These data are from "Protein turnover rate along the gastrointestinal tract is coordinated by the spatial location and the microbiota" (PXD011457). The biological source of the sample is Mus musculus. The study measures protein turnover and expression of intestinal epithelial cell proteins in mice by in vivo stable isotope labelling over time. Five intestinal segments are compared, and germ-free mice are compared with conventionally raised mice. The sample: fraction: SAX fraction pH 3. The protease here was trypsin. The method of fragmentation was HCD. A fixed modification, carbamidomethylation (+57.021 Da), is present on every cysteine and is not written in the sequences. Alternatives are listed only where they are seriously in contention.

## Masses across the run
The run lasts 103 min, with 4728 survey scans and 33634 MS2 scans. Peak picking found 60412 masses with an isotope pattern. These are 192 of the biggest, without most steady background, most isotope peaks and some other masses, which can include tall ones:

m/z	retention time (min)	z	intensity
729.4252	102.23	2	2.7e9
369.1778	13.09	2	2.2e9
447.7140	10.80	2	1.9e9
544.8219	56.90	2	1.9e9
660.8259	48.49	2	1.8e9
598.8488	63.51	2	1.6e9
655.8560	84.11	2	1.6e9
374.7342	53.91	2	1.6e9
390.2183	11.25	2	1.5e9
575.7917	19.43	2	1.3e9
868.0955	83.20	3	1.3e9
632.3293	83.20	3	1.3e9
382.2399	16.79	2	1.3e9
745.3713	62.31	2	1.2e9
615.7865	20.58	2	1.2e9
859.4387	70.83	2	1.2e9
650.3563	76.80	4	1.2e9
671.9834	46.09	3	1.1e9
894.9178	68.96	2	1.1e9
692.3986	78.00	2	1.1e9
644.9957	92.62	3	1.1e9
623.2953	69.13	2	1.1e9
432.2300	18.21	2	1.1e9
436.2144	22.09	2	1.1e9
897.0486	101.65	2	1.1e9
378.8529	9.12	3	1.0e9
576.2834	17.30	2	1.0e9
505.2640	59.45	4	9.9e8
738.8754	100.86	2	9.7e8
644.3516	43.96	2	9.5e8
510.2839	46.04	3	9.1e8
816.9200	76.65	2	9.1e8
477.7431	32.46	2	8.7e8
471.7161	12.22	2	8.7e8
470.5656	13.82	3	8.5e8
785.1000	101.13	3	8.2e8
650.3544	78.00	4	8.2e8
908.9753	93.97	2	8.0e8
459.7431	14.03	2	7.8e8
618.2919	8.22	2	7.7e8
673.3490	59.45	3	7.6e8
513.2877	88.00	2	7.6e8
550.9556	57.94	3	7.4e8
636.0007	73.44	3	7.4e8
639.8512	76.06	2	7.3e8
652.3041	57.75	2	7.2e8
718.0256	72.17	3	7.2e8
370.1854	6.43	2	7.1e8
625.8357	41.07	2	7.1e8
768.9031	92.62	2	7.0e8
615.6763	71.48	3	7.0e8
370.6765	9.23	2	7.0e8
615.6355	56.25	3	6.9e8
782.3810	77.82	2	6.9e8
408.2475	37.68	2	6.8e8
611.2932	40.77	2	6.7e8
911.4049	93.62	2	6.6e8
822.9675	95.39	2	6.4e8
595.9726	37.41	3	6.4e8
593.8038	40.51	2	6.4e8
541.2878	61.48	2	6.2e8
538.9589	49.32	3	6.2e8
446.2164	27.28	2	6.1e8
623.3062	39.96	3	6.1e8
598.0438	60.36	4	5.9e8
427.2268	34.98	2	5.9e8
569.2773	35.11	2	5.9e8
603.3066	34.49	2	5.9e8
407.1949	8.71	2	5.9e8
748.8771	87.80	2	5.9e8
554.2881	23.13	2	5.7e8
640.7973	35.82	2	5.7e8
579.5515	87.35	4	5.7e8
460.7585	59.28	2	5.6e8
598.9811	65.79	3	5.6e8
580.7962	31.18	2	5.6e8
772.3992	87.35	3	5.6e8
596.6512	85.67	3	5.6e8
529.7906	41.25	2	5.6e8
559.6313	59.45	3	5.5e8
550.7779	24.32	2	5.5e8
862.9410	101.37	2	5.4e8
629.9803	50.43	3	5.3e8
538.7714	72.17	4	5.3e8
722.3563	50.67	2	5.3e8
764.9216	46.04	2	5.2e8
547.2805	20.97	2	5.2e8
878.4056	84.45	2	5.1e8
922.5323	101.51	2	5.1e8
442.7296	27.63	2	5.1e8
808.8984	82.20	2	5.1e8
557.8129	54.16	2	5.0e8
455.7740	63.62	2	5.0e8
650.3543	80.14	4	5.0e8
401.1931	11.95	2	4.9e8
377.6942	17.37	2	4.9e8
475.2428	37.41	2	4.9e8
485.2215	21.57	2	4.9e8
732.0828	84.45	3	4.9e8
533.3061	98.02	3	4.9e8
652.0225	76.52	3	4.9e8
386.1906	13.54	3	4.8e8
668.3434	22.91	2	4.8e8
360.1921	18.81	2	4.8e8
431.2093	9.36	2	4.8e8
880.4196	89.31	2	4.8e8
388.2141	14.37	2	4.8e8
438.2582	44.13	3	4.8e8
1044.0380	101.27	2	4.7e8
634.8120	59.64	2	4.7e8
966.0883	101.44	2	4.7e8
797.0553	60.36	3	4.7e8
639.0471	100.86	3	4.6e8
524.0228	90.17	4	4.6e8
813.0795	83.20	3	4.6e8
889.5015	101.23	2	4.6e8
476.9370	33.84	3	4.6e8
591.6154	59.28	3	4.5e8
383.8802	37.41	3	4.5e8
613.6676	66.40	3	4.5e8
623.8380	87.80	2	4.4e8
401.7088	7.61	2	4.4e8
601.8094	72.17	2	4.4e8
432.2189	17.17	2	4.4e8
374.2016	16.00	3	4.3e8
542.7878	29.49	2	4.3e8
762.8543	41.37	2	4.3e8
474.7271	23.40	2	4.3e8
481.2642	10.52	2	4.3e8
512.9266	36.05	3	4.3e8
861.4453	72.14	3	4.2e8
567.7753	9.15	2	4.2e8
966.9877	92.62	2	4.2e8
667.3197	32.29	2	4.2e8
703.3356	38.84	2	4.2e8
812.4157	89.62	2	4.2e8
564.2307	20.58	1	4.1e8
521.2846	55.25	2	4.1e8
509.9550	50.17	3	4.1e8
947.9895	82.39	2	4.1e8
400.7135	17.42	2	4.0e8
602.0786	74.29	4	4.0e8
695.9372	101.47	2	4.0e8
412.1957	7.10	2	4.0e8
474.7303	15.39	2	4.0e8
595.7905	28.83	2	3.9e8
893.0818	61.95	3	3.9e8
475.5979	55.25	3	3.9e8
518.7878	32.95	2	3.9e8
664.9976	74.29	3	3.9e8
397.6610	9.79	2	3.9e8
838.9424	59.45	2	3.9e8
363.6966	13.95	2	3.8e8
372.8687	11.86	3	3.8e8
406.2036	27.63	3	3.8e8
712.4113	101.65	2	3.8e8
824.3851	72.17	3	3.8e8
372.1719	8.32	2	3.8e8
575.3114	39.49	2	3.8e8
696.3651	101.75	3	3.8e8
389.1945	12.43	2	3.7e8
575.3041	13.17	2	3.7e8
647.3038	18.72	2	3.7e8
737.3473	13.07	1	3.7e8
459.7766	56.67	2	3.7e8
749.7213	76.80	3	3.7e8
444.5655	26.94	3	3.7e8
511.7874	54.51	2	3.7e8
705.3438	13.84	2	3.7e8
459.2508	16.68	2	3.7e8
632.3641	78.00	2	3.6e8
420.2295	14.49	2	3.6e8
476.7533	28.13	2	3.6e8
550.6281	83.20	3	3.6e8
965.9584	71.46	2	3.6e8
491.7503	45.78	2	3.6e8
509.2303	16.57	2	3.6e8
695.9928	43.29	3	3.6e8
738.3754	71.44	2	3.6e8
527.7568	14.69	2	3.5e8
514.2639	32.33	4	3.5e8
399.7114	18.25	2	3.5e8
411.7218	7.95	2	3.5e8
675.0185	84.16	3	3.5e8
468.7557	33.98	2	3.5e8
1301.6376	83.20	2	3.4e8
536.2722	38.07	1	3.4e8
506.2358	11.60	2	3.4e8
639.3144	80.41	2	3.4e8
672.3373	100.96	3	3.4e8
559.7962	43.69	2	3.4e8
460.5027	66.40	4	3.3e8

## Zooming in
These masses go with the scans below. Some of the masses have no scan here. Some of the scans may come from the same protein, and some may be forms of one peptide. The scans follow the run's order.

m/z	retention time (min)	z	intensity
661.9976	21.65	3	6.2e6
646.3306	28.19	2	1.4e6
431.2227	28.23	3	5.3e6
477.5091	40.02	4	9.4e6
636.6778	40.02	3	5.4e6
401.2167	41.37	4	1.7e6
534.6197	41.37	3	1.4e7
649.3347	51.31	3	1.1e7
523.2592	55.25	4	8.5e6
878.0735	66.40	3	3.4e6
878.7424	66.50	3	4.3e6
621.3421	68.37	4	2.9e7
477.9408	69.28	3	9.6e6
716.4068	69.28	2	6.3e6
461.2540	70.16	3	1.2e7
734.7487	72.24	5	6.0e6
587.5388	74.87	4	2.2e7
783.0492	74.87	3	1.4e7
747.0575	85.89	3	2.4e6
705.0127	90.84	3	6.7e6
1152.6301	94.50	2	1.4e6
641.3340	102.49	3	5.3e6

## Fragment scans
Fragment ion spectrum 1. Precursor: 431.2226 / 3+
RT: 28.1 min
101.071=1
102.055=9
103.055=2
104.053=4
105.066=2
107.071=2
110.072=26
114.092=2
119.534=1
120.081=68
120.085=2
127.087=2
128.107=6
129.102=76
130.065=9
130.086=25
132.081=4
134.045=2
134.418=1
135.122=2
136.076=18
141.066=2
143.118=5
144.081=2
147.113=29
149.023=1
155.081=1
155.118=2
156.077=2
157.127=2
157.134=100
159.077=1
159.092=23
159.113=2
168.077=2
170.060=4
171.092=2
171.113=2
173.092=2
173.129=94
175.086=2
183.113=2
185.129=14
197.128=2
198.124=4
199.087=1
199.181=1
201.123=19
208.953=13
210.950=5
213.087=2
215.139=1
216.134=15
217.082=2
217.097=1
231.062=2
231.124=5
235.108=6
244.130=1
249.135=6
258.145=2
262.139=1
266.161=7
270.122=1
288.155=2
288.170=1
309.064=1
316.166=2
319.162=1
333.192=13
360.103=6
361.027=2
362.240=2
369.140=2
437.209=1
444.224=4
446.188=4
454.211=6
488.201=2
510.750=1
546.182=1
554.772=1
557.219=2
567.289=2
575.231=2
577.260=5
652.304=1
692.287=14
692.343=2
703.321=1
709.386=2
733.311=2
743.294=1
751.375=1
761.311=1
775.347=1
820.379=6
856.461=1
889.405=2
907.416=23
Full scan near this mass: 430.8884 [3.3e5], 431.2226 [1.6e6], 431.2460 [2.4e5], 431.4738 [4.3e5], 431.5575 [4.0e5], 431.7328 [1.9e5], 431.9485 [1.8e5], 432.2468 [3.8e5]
Top candidate: AISISKDDEWK (0.99)
Interpreted peaks:
102.055	Imm-E
129.102	y1-H2O
130.086	y1-NH3
147.113	y1
157.134	a2
159.092	Imm-W
185.129	b2
288.155	int SIS
316.166	y2-NH3
333.192	y2
360.103	int DDE
444.224	y3-H2O
446.188	int SKDD
454.211	y7²⁺
488.201	int KDDE
510.750	y8²⁺
546.182	int DDEW
577.260	y4
692.287	y5
820.379	y6
889.405	y7-H2O
907.416	y7

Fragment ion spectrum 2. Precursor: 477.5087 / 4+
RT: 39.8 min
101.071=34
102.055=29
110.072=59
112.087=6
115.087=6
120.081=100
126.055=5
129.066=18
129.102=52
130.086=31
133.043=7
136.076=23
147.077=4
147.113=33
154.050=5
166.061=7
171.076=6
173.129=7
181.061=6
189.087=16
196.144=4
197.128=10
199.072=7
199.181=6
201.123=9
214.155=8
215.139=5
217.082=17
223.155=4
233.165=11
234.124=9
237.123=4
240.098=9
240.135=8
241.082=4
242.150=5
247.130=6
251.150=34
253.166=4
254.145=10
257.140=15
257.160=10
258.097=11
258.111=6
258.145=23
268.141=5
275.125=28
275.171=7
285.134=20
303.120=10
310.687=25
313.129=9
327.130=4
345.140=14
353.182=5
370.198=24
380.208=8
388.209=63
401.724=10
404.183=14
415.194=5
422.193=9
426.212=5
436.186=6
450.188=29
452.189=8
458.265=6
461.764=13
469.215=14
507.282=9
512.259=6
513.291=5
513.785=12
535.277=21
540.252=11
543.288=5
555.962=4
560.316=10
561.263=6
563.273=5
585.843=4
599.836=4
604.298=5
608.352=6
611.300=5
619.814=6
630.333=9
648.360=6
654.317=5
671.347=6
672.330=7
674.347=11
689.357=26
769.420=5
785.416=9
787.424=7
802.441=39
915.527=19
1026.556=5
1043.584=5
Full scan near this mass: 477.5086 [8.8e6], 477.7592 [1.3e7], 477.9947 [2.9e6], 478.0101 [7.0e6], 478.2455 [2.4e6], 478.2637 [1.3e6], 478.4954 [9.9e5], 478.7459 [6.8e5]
Top candidate: IHHFLSEQLLEREQK (0.99)
Interpreted peaks:
101.071	Imm-Q
102.055	Imm-E
110.072	Imm-H
112.087	Imm-R-NH3
120.081	Imm-F
129.102	y1-H2O
130.086	y1-NH3
147.113	y1
173.129	int LS-CO
189.087	int SE-CO
199.072	int SE-H2O
201.123	int LS
214.155	int QL-CO
217.082	int SE
223.155	a2
242.150	int QL
247.130	int HH-CO
251.150	b2
257.140	int HF-CO
257.160	y2-H2O
258.145	y2-NH3
268.141	b4²⁺
275.125	int HH
275.171	y2
285.134	int HF
327.130	int SEQ-H2O
345.140	int SEQ
370.198	b3-H2O
388.209	b3
401.724	y6²⁺
415.194	int ERE
422.193	int HHF
458.265	y7²⁺
507.282	a4
513.291	y8-H2O²⁺
513.785	y8-NH3²⁺
535.277	b4
543.288	y4-NH3
560.316	y4
630.333	y10²⁺
648.360	b5
671.347	y5-H2O
672.330	y5-NH3
689.357	y5
785.416	y6-NH3
802.441	y6
915.527	y7
1026.556	y8-NH3
1043.584	y8

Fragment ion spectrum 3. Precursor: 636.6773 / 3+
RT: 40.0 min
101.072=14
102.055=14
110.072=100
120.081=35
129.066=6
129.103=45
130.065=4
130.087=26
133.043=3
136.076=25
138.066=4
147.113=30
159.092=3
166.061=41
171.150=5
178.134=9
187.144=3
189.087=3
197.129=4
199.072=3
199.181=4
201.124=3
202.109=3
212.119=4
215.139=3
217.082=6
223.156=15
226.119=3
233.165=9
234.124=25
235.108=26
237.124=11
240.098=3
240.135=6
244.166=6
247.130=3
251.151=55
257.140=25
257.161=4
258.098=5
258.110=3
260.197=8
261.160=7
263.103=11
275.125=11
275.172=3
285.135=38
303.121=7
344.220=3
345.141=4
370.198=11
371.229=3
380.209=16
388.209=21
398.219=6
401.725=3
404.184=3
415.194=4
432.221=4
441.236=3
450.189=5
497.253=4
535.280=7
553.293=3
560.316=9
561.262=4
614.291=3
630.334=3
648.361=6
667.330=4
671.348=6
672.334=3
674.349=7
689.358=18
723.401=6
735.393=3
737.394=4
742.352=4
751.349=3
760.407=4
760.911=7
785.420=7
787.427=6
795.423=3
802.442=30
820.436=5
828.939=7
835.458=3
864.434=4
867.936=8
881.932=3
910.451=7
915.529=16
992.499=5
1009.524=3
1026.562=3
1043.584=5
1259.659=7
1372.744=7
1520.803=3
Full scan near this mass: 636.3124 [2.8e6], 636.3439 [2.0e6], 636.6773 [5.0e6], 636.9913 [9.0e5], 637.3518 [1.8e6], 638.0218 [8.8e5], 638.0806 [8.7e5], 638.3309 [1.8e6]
Top candidate: IHHFLSEQLLEREQK with an M+1 precursor (0.99)
Interpreted peaks:
101.072	Imm-Q
102.055	Imm-E
110.072	Imm-H
120.081	Imm-F
129.103	y1-H2O
130.087	y1-NH3
147.113	y1
189.087	int SE-CO
199.072	int SE-H2O
201.124	int LS
217.082	int SE
223.156	a2
233.165	int FL-CO
240.098	int EQ-H2O
247.130	int HH-CO
251.151	b2
257.140	int HF-CO
257.161	y2-H2O
258.110	int EQ
261.160	int FL
275.125	int HH
275.172	y2
285.135	int HF
345.141	int SEQ
370.198	b3-H2O
388.209	b3
398.219	int HFL
401.725	y6²⁺
415.194	int ERE
535.280	b4
553.293	b9²⁺
560.316	y4
630.334	y10²⁺
648.361	b5
671.348	y5-H2O
672.334	y5-NH3
689.358	y5
735.393	b6
760.407	y12²⁺
760.911	y12²⁺ M+1
785.420	y6-NH3
802.442	y6
828.939	y13²⁺
864.434	b7
915.529	y7
992.499	b8
1026.562	y8-NH3
1043.584	y8
1259.659	y10
1372.744	y11

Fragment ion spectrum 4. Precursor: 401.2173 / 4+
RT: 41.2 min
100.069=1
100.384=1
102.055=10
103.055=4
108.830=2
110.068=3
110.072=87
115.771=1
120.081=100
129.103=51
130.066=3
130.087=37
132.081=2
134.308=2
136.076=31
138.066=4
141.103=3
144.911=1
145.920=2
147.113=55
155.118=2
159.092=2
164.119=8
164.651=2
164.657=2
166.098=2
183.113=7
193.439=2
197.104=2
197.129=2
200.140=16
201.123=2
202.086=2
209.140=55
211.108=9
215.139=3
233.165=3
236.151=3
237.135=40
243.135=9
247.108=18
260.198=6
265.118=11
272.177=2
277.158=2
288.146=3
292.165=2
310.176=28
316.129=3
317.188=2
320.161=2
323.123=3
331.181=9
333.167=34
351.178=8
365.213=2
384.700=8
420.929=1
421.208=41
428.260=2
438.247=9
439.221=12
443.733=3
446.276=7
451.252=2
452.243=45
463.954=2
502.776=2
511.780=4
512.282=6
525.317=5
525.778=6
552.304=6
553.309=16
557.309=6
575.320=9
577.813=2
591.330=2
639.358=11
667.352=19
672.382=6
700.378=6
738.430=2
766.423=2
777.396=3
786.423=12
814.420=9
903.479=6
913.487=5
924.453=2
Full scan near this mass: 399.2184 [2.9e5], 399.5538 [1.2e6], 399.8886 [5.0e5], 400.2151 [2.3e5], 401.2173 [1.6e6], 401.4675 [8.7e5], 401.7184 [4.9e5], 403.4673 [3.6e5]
Top candidate: HVNPGRLEFIEYK (0.99)
Interpreted peaks:
102.055	Imm-E
110.072	Imm-H
120.081	Imm-F
129.103	y1-H2O
130.087	y1-NH3
136.076	Imm-Y
147.113	y1
209.140	a2
211.108	y3-H2O²⁺
215.139	int LE-CO
237.135	b2
243.135	int LE
292.165	y2-H2O
310.176	y2
331.181	b6²⁺
333.167	b3-H2O
351.178	b3
421.208	y3-H2O
439.221	y3
443.733	b8-NH3²⁺
452.243	b8²⁺
525.778	b9²⁺
552.304	y4
553.309	int PGRLE
577.813	y9²⁺
700.378	int PGRLEF
903.479	b8

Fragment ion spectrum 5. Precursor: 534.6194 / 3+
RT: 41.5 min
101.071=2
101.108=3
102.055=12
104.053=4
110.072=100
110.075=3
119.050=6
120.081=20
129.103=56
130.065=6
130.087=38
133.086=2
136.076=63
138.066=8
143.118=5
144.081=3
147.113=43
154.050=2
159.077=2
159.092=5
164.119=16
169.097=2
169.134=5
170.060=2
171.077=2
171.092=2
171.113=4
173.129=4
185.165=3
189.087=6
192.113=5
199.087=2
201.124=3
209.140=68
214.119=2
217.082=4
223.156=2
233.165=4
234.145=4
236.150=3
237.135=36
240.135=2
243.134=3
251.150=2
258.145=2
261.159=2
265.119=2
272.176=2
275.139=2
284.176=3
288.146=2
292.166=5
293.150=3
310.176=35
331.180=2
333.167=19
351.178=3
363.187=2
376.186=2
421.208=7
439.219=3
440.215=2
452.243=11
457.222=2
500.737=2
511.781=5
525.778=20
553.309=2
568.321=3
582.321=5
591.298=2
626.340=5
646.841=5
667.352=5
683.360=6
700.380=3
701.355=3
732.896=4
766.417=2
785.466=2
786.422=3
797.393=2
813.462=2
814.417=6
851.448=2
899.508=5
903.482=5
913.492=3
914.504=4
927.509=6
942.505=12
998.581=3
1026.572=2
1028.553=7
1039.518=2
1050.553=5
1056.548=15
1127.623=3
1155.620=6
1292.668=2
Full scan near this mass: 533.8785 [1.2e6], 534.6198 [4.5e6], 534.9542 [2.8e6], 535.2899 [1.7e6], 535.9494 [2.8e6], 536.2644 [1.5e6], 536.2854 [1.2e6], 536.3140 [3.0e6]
Same neutral mass as scan 4, at another charge and at about the same time. Recurring here: scan 4's b3, b6²⁺, b8, b8²⁺, b9²⁺, y1, y2 and y3.
Top candidate: HVNPGRLEFIEYK (0.99)
Interpreted peaks:
101.108	Imm-K
102.055	Imm-E
110.072	Imm-H
120.081	Imm-F
129.103	y1-H2O
130.087	y1-NH3
136.076	Imm-Y
147.113	y1
209.140	a2
214.119	int VN
233.165	int FI-CO
237.135	b2
243.134	int LE
261.159	int FI
292.166	y2-H2O
293.150	y2-NH3
310.176	y2
331.180	b6²⁺
333.167	b3-H2O
351.178	b3
421.208	y3-H2O
439.219	y3
452.243	b8²⁺
525.778	b9²⁺
553.309	int PGRLE
582.321	b10²⁺
626.340	y10²⁺
646.841	b11²⁺
683.360	y11²⁺
700.380	int PGRLEF
732.896	y12²⁺
903.482	b8
1050.553	b9
1292.668	b11

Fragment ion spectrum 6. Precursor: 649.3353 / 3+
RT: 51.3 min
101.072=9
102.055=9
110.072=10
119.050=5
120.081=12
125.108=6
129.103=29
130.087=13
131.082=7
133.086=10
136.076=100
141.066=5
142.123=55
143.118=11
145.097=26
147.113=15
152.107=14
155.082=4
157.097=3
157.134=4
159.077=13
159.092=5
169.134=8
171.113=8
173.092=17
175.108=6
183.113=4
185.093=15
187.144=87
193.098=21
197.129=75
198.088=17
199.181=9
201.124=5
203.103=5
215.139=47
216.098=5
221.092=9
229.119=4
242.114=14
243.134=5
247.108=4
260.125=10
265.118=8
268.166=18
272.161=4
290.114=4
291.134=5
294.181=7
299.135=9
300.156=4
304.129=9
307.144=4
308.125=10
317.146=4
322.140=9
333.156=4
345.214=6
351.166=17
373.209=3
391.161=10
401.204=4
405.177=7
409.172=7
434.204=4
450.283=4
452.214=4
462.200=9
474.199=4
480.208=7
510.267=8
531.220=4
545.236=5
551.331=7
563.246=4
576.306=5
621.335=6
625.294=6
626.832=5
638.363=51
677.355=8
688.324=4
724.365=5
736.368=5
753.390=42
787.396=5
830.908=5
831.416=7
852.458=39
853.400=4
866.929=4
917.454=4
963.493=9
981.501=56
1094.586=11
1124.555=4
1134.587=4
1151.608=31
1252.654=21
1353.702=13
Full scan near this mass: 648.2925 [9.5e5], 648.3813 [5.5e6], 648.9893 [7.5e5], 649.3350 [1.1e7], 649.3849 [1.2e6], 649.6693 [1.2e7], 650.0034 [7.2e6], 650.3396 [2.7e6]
Top candidate: ITASGYTTGIEVDSTRFK (0.99)
Interpreted peaks:
102.055	Imm-E
120.081	Imm-F
129.103	y1-H2O
130.087	y1-NH3
131.082	int AS-CO
136.076	Imm-Y
141.066	int AS-H2O
143.118	int GI-CO
145.097	int TA-CO
147.113	y1
155.082	int TA-H2O
159.077	int AS
171.113	int GI
173.092	int TA
175.108	int TT-CO
185.093	int TT-H2O
187.144	a2
193.098	int GY-CO
197.129	b2-H2O
198.088	int ASG-H2O
201.124	int EV-CO
203.103	int TT
215.139	b2
216.098	int ASG
221.092	int GY
229.119	int EV
242.114	int TAS-H2O
243.134	int IE
247.108	int YT-H2O
260.125	int TAS
265.118	int YT
268.166	b3-H2O
272.161	int TGI
290.114	int SGY-H2O
294.181	y2
300.156	int GIE
304.129	int GYT-H2O
308.125	int SGY
317.146	int TASG
322.140	int GYT
345.214	a4
373.209	b4
401.204	int TGIE
409.172	int SGYT
450.283	y3
551.331	y4
576.306	y10²⁺
621.335	y5-NH3
626.832	y11²⁺
638.363	y5
677.355	y12²⁺
736.368	y6-NH3
753.390	y6
787.396	y14²⁺
830.908	y15²⁺
831.416	y15²⁺ M+1
852.458	y7
963.493	y8-H2O
981.501	y8
1094.586	y9
1134.587	y10-NH3
1151.608	y10
1252.654	y11
1353.702	y12

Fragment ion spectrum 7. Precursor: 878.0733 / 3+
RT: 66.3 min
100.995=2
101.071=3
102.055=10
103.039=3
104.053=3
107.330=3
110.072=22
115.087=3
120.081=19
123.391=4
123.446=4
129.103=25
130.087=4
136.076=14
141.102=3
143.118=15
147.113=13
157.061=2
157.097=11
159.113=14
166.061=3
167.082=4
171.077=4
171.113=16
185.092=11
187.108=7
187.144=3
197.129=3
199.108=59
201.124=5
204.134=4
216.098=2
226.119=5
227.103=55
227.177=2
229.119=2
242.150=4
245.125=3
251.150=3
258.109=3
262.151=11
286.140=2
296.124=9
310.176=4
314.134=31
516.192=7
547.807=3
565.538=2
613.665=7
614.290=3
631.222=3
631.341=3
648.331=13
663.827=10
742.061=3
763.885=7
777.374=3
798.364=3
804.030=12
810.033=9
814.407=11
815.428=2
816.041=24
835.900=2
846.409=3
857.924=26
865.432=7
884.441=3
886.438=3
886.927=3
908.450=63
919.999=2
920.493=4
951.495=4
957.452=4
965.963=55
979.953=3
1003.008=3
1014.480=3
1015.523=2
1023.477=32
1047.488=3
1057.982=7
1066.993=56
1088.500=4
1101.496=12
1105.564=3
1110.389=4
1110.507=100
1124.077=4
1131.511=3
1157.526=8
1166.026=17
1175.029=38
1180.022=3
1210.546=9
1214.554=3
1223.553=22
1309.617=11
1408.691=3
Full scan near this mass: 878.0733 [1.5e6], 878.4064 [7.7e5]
Top candidate: VSPESSDDTSTTVVYRMESLGERS (0.99)
Interpreted peaks:
102.055	Imm-E
104.053	Imm-M
136.076	Imm-Y
143.118	int LG-CO
157.097	int SP-CO
159.113	a2
167.082	int SP-H2O
171.113	int LG
185.092	int SP
187.108	b2
199.108	int PE-CO
201.124	int TV
216.098	y4-NH3²⁺
227.103	int PE
245.125	y2-NH3
262.151	y2
296.124	int SPE-H2O
314.134	int SPE
516.192	int PESSD
614.290	y10²⁺
631.222	int PESSDD
648.331	y6
663.827	y11²⁺
763.885	y13²⁺
777.374	y7
814.407	y14²⁺
816.041	y22³⁺
857.924	y15²⁺
908.450	y16²⁺
957.452	y17-NH3²⁺
965.963	y17²⁺
1014.480	y18-H2O²⁺
1023.477	y18²⁺
1047.488	y9-NH3
1057.982	y19-H2O²⁺
1066.993	y19²⁺
1101.496	y20-H2O²⁺
1110.507	y20²⁺
1166.026	y21-H2O²⁺
1175.029	y21²⁺
1210.546	y10-NH3
1214.554	y22-H2O²⁺
1223.553	y22²⁺
1309.617	y11-NH3
1408.691	y12-NH3

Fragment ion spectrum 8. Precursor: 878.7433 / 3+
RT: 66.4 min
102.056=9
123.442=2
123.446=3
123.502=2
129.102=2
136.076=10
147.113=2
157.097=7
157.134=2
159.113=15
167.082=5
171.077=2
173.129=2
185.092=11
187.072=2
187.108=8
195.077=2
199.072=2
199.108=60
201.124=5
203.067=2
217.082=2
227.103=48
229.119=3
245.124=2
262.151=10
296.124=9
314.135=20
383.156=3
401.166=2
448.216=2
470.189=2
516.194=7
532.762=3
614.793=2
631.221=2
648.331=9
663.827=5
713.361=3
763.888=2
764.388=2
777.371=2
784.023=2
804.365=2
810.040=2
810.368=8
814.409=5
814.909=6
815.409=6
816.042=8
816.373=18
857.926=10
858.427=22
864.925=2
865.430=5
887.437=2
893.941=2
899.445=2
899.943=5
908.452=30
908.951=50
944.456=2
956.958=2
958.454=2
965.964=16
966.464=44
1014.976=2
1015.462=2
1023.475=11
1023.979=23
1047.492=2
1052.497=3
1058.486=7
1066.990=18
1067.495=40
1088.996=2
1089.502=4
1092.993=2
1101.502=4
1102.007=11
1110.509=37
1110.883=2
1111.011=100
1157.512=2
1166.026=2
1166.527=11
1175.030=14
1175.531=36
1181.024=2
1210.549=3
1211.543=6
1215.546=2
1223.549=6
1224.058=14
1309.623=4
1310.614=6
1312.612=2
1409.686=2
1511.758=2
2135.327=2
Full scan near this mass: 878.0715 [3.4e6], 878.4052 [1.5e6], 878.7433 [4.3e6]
Top candidate: VSPESSDDTSTTVVYRMESLGERS with an M+2 precursor (0.99)
Interpreted peaks:
102.056	Imm-E
136.076	Imm-Y
159.113	a2
187.108	b2
245.124	y2-NH3
262.151	y2
296.124	int SPE-H2O
314.135	int SPE
401.166	int SPES
448.216	y4
516.194	int PESSD
532.762	y9²⁺
631.221	int PESSDD
648.331	y6
663.827	y11²⁺
713.361	y12²⁺
763.888	y13²⁺
764.388	y13²⁺ M+1
777.371	y7
814.409	y14²⁺
814.909	y14²⁺ M+1
815.409	y14²⁺ M+2
816.042	y22³⁺
816.373	y22³⁺ M+1
857.926	y15²⁺
858.427	y15²⁺ M+1
899.445	y16-H2O²⁺
899.943	y16-NH3²⁺
908.452	y16²⁺
908.951	y16²⁺ M+1
956.958	y17-H2O²⁺
965.964	y17²⁺
966.464	y17²⁺ M+1
1023.475	y18²⁺
1023.979	y18²⁺ M+1
1047.492	y9-NH3
1058.486	y19-NH3²⁺
1066.990	y19²⁺
1067.495	y19²⁺ M+1
1092.993	b20²⁺
1101.502	y20-H2O²⁺
1102.007	y20-H2O²⁺ M+1
1110.509	y20²⁺
1111.011	y20²⁺ M+1
1166.026	y21-H2O²⁺
1166.527	y21-H2O²⁺ M+1
1175.030	y21²⁺
1175.531	y21²⁺ M+1
1210.549	y10-NH3
1211.543	y10-NH3 M+1
1223.549	y22²⁺
1224.058	y22²⁺ M+1
1309.623	y11-NH3

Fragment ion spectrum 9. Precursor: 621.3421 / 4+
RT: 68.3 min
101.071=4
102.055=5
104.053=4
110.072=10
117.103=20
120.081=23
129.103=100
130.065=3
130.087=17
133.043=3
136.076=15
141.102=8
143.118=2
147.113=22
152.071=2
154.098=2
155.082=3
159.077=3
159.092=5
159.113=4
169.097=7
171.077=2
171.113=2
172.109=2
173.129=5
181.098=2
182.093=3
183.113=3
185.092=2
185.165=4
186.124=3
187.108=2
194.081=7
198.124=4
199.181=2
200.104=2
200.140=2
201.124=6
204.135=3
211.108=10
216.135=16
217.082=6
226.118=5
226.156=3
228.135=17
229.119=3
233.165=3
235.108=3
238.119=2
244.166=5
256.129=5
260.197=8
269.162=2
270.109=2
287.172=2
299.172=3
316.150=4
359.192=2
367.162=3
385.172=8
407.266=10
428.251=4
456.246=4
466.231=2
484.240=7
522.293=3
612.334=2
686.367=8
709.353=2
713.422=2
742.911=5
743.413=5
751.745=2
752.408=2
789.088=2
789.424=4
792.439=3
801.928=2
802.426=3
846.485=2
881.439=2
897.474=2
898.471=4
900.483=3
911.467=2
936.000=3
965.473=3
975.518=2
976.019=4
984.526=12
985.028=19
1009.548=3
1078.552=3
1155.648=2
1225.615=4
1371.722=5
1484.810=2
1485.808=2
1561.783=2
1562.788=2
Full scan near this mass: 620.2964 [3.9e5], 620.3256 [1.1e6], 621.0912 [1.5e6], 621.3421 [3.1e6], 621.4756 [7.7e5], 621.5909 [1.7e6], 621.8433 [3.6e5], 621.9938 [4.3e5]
Top candidate: VQASKPASEVISEYSRKVDFLK with an M+1 precursor (0.99)
Interpreted peaks:
101.071	Imm-Q
102.055	Imm-E
120.081	Imm-F
129.103	y1-H2O
130.087	y1-NH3
136.076	Imm-Y
147.113	y1
200.140	a2
204.135	y3²⁺
211.108	b2-NH3
228.135	b2
238.119	int PAS-H2O
256.129	int PAS
260.197	y2
269.162	int ASK-H2O
287.172	int ASK
299.172	b3
316.150	int SEV
385.172	int PASE
407.266	y3
484.240	int PASEV
522.293	y4
686.367	y11²⁺
742.911	y12²⁺
743.413	y12²⁺ M+1
792.439	y13²⁺
881.439	b9-NH3
898.471	b9
900.483	y15²⁺
936.000	y16²⁺
975.518	y17-H2O²⁺
976.019	y17-NH3²⁺
984.526	y17²⁺
985.028	y17²⁺ M+1
1155.648	y9
1371.722	y11
1484.810	y12
1485.808	y12 M+1

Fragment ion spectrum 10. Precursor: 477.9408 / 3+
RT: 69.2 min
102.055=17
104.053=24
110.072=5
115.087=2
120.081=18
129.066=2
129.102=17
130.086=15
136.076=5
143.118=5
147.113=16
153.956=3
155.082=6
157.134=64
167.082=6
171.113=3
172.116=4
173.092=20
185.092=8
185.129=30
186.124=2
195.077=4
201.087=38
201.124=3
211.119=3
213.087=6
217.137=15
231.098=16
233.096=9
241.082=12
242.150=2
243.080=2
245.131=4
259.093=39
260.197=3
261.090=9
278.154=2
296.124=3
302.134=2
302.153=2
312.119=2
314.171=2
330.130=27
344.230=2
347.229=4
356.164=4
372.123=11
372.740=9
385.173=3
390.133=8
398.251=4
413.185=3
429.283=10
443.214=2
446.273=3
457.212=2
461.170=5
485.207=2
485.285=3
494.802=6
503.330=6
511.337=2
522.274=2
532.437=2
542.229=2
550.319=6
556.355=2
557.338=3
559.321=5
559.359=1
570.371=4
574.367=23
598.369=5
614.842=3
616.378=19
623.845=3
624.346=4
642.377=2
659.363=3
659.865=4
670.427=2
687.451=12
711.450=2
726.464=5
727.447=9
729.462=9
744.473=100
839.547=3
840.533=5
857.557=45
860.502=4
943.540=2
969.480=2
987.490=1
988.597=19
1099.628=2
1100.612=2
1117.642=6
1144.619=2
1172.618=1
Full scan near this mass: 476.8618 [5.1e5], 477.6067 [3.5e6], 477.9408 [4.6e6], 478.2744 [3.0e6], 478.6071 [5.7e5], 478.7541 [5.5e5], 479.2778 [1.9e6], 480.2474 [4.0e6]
Top candidate: LAEEMLGLARSLK with an M+1 precursor (0.99)
Interpreted peaks:
102.055	Imm-E
104.053	Imm-M
129.102	y1-H2O
130.086	y1-NH3
143.118	int LG-CO
147.113	y1
157.134	a2
171.113	int LG
173.092	int AE-CO
185.129	b2
201.087	int AE
201.124	int SL
217.137	int ML-CO
231.098	int EE-CO
233.096	int EM-CO
241.082	int EE-H2O
242.150	int GLA
243.080	int EM-H2O
245.131	int ML
259.093	int EE
260.197	y2
261.090	int EM
302.153	int MLG
312.119	int AEE-H2O
314.171	b3
330.130	int AEE
344.230	y6²⁺
347.229	y3
372.123	int EEM-H2O
372.740	y7²⁺
390.133	int EEM
398.251	int GLAR
429.283	y8²⁺
443.214	b4
461.170	int AEEM
494.802	y9²⁺
503.330	y4
550.319	y10-H2O²⁺
556.355	y5-H2O
557.338	y5-NH3
559.321	y10²⁺
574.367	y5
614.842	y11-H2O²⁺
623.845	y11²⁺
624.346	y11²⁺ M+1
659.363	y12²⁺
659.865	y12²⁺ M+1
670.427	y6-NH3
687.451	y6
726.464	y7-H2O
727.447	y7-NH3
744.473	y7
839.547	y8-H2O
840.533	y8-NH3
857.557	y8
988.597	y9
1099.628	y10-H2O
1100.612	y10-NH3
1117.642	y10

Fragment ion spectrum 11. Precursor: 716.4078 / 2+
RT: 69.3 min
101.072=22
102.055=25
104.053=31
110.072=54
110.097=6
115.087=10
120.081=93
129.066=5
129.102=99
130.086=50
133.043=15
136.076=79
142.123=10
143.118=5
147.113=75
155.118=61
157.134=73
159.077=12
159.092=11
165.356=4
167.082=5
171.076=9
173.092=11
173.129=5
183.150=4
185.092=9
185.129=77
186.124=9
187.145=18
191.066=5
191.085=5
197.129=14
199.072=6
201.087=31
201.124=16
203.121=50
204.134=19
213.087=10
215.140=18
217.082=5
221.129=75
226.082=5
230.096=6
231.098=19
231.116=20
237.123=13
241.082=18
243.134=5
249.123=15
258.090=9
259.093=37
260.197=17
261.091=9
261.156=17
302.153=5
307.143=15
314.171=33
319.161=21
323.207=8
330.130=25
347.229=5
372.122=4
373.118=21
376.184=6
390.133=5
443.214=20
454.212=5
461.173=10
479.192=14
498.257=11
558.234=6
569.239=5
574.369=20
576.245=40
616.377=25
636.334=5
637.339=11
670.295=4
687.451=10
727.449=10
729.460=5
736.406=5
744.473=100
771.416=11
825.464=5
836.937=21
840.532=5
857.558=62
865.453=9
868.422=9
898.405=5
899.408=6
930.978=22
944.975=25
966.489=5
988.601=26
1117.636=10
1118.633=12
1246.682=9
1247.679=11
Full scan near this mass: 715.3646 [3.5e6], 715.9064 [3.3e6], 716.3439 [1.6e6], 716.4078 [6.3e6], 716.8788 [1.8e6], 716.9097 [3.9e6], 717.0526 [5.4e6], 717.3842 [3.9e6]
Top candidate: LAEEMLGLARSLK with an M+1 precursor (0.99)
Interpreted peaks:
102.055	Imm-E
104.053	Imm-M
129.102	y1-H2O
130.086	y1-NH3
147.113	y1
157.134	a2
185.129	b2
260.197	y2
302.153	int MLG
314.171	b3
330.130	int AEE
347.229	y3
372.122	int EEM-H2O
390.133	int EEM
443.214	b4
461.173	int AEEM
574.369	y5
687.451	y6
727.449	y7-NH3
744.473	y7
840.532	y8-NH3
857.558	y8
988.601	y9
1117.636	y10
1118.633	y10 M+1
1246.682	y11
1247.679	y11 M+1

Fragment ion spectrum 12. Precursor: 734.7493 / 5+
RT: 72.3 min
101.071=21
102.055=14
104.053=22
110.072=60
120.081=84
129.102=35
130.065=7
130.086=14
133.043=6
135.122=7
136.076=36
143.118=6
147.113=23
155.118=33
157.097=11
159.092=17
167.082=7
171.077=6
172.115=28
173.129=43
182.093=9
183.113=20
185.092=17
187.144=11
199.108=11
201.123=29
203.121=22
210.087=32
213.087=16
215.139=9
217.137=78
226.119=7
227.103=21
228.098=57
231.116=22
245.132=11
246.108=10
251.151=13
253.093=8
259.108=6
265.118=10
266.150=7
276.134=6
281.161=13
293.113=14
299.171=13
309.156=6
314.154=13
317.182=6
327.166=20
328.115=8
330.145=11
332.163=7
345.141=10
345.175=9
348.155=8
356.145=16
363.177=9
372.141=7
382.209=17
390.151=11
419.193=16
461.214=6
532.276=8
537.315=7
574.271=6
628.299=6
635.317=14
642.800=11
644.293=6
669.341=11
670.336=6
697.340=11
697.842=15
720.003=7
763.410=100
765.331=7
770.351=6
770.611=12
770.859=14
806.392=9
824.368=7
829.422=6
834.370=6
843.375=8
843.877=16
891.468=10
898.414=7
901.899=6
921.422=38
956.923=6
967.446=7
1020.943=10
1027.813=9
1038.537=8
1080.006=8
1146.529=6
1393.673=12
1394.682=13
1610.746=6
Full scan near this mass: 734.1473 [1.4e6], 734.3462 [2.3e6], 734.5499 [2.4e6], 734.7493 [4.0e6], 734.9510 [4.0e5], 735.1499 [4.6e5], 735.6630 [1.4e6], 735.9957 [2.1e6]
Top candidate: GSTVMIPSYALHHDPQHWSEPEEFQPERFSK with an M+3 precursor (0.85)
Interpreted peaks:
101.071	Imm-Q
102.055	Imm-E
104.053	Imm-M
110.072	Imm-H
120.081	Imm-F
129.102	y1-H2O
130.086	y1-NH3
136.076	Imm-Y
147.113	y1
159.092	Imm-W
228.098	b3-H2O
246.108	b3
314.154	int TVM-H2O
317.182	a4
327.166	b4-H2O
330.145	int PSY-H2O
332.163	int TVM
345.175	b4
348.155	int PSY
356.145	int EPE
363.177	int PQH
382.209	y6²⁺
390.151	int HHD
419.193	int STVM
532.276	int PSYAL
537.315	y4
697.340	y11²⁺
697.842	b13²⁺
720.003	y17³⁺
763.410	y6
765.331	int PQHWSE
891.468	y7
898.414	y14²⁺
1038.537	y8
1393.673	y11
1394.682	b13

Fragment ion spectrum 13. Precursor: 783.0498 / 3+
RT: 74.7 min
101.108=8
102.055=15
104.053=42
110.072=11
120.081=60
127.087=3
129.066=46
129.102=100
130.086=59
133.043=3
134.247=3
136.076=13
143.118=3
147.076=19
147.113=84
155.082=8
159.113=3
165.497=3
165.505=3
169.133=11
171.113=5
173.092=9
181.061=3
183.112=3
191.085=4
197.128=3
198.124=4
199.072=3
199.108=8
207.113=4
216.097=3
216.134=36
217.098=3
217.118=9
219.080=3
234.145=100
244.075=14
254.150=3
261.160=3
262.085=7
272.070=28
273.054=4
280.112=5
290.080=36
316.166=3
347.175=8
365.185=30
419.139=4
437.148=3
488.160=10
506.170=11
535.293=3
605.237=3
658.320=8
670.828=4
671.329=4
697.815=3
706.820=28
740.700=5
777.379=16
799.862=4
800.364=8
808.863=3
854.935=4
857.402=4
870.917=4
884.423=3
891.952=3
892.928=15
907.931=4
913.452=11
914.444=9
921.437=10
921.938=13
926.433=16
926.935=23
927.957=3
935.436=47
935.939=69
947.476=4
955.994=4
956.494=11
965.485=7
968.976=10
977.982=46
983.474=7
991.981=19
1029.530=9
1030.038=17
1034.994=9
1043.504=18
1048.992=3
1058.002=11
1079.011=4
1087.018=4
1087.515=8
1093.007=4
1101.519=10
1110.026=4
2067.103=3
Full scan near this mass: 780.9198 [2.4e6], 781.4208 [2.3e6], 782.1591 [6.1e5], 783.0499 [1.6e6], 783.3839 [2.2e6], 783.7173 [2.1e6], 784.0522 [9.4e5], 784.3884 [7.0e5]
Top candidate: ECFSVFTNRRDFGPVGIMSK (0.99)
Interpreted peaks:
101.108	Imm-K
102.055	a1
104.053	Imm-M
120.081	Imm-F
127.087	int GP-CO
129.102	y1-H2O
130.086	y1-NH3
133.043	Imm-C(cam)
143.118	int GI-CO
147.113	y1
155.082	int GP
169.133	int PV-CO
171.113	int GI
191.085	int MS-CO
197.128	int PV
216.097	int TN
216.134	y2-H2O
217.118	y2-NH3
219.080	int MS
234.145	y2
254.150	int GPV
262.085	a2
272.070	b2-H2O
290.080	b2
347.175	y3-H2O
365.185	y3
419.139	b3-H2O
437.148	b3
506.170	b4-H2O
535.293	y5
605.237	b5-H2O
697.815	b11-H2O²⁺
706.820	b11²⁺
777.379	p-NH3³⁺
799.862	b13-H2O²⁺
800.364	b13-NH3²⁺
808.863	b13²⁺
857.402	b14²⁺
926.433	b16-H2O²⁺
926.935	b16-NH3²⁺
935.436	b16²⁺
935.939	b16²⁺ M+1
947.476	y17-NH3²⁺
955.994	y17²⁺
983.474	b17-NH3²⁺
991.981	b17²⁺
1029.530	y18²⁺
1030.038	y18²⁺ M+1
1048.992	b18-NH3²⁺

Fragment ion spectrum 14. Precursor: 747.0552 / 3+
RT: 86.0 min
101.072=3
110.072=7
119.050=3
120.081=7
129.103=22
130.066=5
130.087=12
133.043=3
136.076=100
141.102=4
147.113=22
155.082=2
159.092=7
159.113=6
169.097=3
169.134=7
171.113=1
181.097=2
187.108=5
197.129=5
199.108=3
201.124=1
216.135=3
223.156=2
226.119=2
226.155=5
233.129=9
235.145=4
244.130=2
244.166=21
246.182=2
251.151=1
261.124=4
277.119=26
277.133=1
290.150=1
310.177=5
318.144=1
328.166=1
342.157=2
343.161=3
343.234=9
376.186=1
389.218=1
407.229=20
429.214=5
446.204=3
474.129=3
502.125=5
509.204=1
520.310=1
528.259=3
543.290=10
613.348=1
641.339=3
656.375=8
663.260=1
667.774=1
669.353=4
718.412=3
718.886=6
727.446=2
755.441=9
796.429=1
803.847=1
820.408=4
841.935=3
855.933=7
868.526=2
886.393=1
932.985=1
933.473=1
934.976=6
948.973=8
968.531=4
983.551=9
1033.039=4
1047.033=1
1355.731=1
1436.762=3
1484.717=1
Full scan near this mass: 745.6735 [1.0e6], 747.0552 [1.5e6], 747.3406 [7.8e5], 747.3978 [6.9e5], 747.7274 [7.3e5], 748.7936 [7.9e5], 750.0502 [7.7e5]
Top candidate: RSLADLVLDQCPDRAWPVK (0.90)
Interpreted peaks:
101.072	Imm-Q
129.103	y1-H2O
130.087	y1-NH3
133.043	Imm-C(cam)
147.113	y1
159.092	Imm-W
246.182	y2
343.234	y3
543.290	b5
656.375	b6
727.446	a7
755.441	b7
820.408	b14²⁺
855.933	b15²⁺
868.526	b8
933.473	y16-NH3²⁺
948.973	b16²⁺
968.531	y8
983.551	b9
1033.039	y18-H2O²⁺
1047.033	b18²⁺

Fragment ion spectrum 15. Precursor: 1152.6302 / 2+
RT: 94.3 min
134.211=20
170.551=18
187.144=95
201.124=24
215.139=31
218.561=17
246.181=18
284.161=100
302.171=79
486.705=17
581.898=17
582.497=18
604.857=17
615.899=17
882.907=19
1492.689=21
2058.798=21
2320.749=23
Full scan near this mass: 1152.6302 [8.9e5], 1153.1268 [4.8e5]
Top candidate: TLSLTSVELSENSLRDLQAVK with an M+1 precursor (0.60)
Interpreted peaks:
187.144	a2
201.124	int LS
215.139	b2
246.181	y2
284.161	b3-H2O
302.171	b3

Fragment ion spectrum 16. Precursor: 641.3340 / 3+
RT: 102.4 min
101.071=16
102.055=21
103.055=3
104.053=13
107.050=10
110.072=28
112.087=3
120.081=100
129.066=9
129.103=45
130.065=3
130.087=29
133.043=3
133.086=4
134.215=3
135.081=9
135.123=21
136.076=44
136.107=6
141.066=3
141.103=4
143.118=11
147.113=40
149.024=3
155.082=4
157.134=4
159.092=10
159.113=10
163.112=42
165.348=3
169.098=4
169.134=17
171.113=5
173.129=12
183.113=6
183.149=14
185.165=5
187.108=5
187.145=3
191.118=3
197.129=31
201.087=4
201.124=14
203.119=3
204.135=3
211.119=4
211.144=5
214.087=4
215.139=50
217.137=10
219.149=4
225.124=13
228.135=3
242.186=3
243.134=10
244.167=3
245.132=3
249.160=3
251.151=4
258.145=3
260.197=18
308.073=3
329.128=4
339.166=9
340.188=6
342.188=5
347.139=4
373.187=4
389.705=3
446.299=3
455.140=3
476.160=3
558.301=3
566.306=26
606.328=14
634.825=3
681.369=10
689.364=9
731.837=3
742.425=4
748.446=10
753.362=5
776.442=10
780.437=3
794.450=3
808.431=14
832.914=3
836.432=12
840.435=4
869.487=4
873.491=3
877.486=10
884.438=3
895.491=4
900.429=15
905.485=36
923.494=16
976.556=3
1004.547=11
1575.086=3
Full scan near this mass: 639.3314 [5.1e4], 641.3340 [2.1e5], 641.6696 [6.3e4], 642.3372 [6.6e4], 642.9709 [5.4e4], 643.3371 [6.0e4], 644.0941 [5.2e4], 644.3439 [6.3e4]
Top candidate: ELNARPLEVFM(ox)CSVLK (0.99)
Interpreted peaks:
102.055	a1
104.053	Imm-M
112.087	Imm-R-NH3
120.081	Imm-F
129.103	y1-H2O
130.087	y1-NH3
133.043	Imm-C(cam)
147.113	y1
159.113	int SV-CO
169.098	int SV-H2O
183.149	int PL-CO
187.108	int SV
211.144	int PL
215.139	a2
225.124	b2-H2O
228.135	int LN
242.186	y2-H2O
243.134	b2
260.197	y2
308.073	int M(ox)C
329.128	int CSV-H2O
339.166	b3-H2O
340.188	int PLE
342.188	int NAR
347.139	int CSV
446.299	y4
455.140	int FM(ox)C
566.306	b5-H2O
606.328	y5
681.369	b6
689.364	y6-CH4SO
753.362	y6
776.442	b7-H2O
794.450	b7
808.431	y14-CH4SO²⁺
836.432	y7-CH4SO
840.435	y14²⁺
900.429	y7
905.485	b8-H2O
923.494	b8
1004.547	b9-H2O

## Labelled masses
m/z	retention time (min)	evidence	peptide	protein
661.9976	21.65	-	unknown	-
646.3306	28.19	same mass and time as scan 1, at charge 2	AISISKDDEWK	Cyp3a11
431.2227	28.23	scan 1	AISISKDDEWK	Cyp3a11
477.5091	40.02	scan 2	IHHFLSEQLLEREQK	Dtx3l
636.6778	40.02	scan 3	IHHFLSEQLLEREQK with an M+1 precursor	Dtx3l
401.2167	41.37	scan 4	HVNPGRLEFIEYK	Dtx3l
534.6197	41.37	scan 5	HVNPGRLEFIEYK	Dtx3l
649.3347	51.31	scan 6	ITASGYTTGIEVDSTRFK	Dtx3l
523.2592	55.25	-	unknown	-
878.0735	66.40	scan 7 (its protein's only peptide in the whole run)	VSPESSDDTSTTVVYRMESLGERS	Gls (rests on one peptide)
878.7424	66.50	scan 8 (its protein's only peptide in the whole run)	VSPESSDDTSTTVVYRMESLGERS with an M+2 precursor	Gls (rests on one peptide)
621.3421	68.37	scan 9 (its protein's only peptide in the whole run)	VQASKPASEVISEYSRKVDFLK with an M+1 precursor	Use1 (rests on one peptide)
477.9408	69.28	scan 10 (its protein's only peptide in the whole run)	LAEEMLGLARSLK with an M+1 precursor	Use1 (rests on one peptide)
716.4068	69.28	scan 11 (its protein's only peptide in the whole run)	LAEEMLGLARSLK with an M+1 precursor	Use1 (rests on one peptide)
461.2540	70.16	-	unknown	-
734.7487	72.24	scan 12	GSTVMIPSYALHHDPQHWSEPEEFQPERFSK with an M+3 precursor	Cyp3a11
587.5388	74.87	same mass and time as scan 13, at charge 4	ECFSVFTNRRDFGPVGIMSK	Cyp3a11
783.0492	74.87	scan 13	ECFSVFTNRRDFGPVGIMSK	Cyp3a11
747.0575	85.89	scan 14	RSLADLVLDQCPDRAWPVK	Nlrp6
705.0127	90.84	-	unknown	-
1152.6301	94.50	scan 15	TLSLTSVELSENSLRDLQAVK with an M+1 precursor (uncertain)	Nlrp6, if the peptide is right
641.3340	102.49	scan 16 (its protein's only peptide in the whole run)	ELNARPLEVFM(ox)CSVLK	Sar1b (rests on one peptide)

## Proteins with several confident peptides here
- Scans 1, 12 and 13: 3 peptides of Cytochrome P450 3A11 (Cyp3a11, Q64459). These scans cover residues 97-127 and 392-422 of its 504 residues.
- Scans 2, 3, 4, 5 and 6: 3 peptides of E3 ubiquitin-protein ligase DTX3L (Dtx3l, Q3UIR3). These scans cover residues 197-211, 253-265 and 373-390 of its 748 residues.
- Scans 9, 10 and 11: 2 peptides of Vesicle transport protein USE1 (Use1, Q9CQ56). These scans cover residues 59-80 and 183-195 of its 270 residues.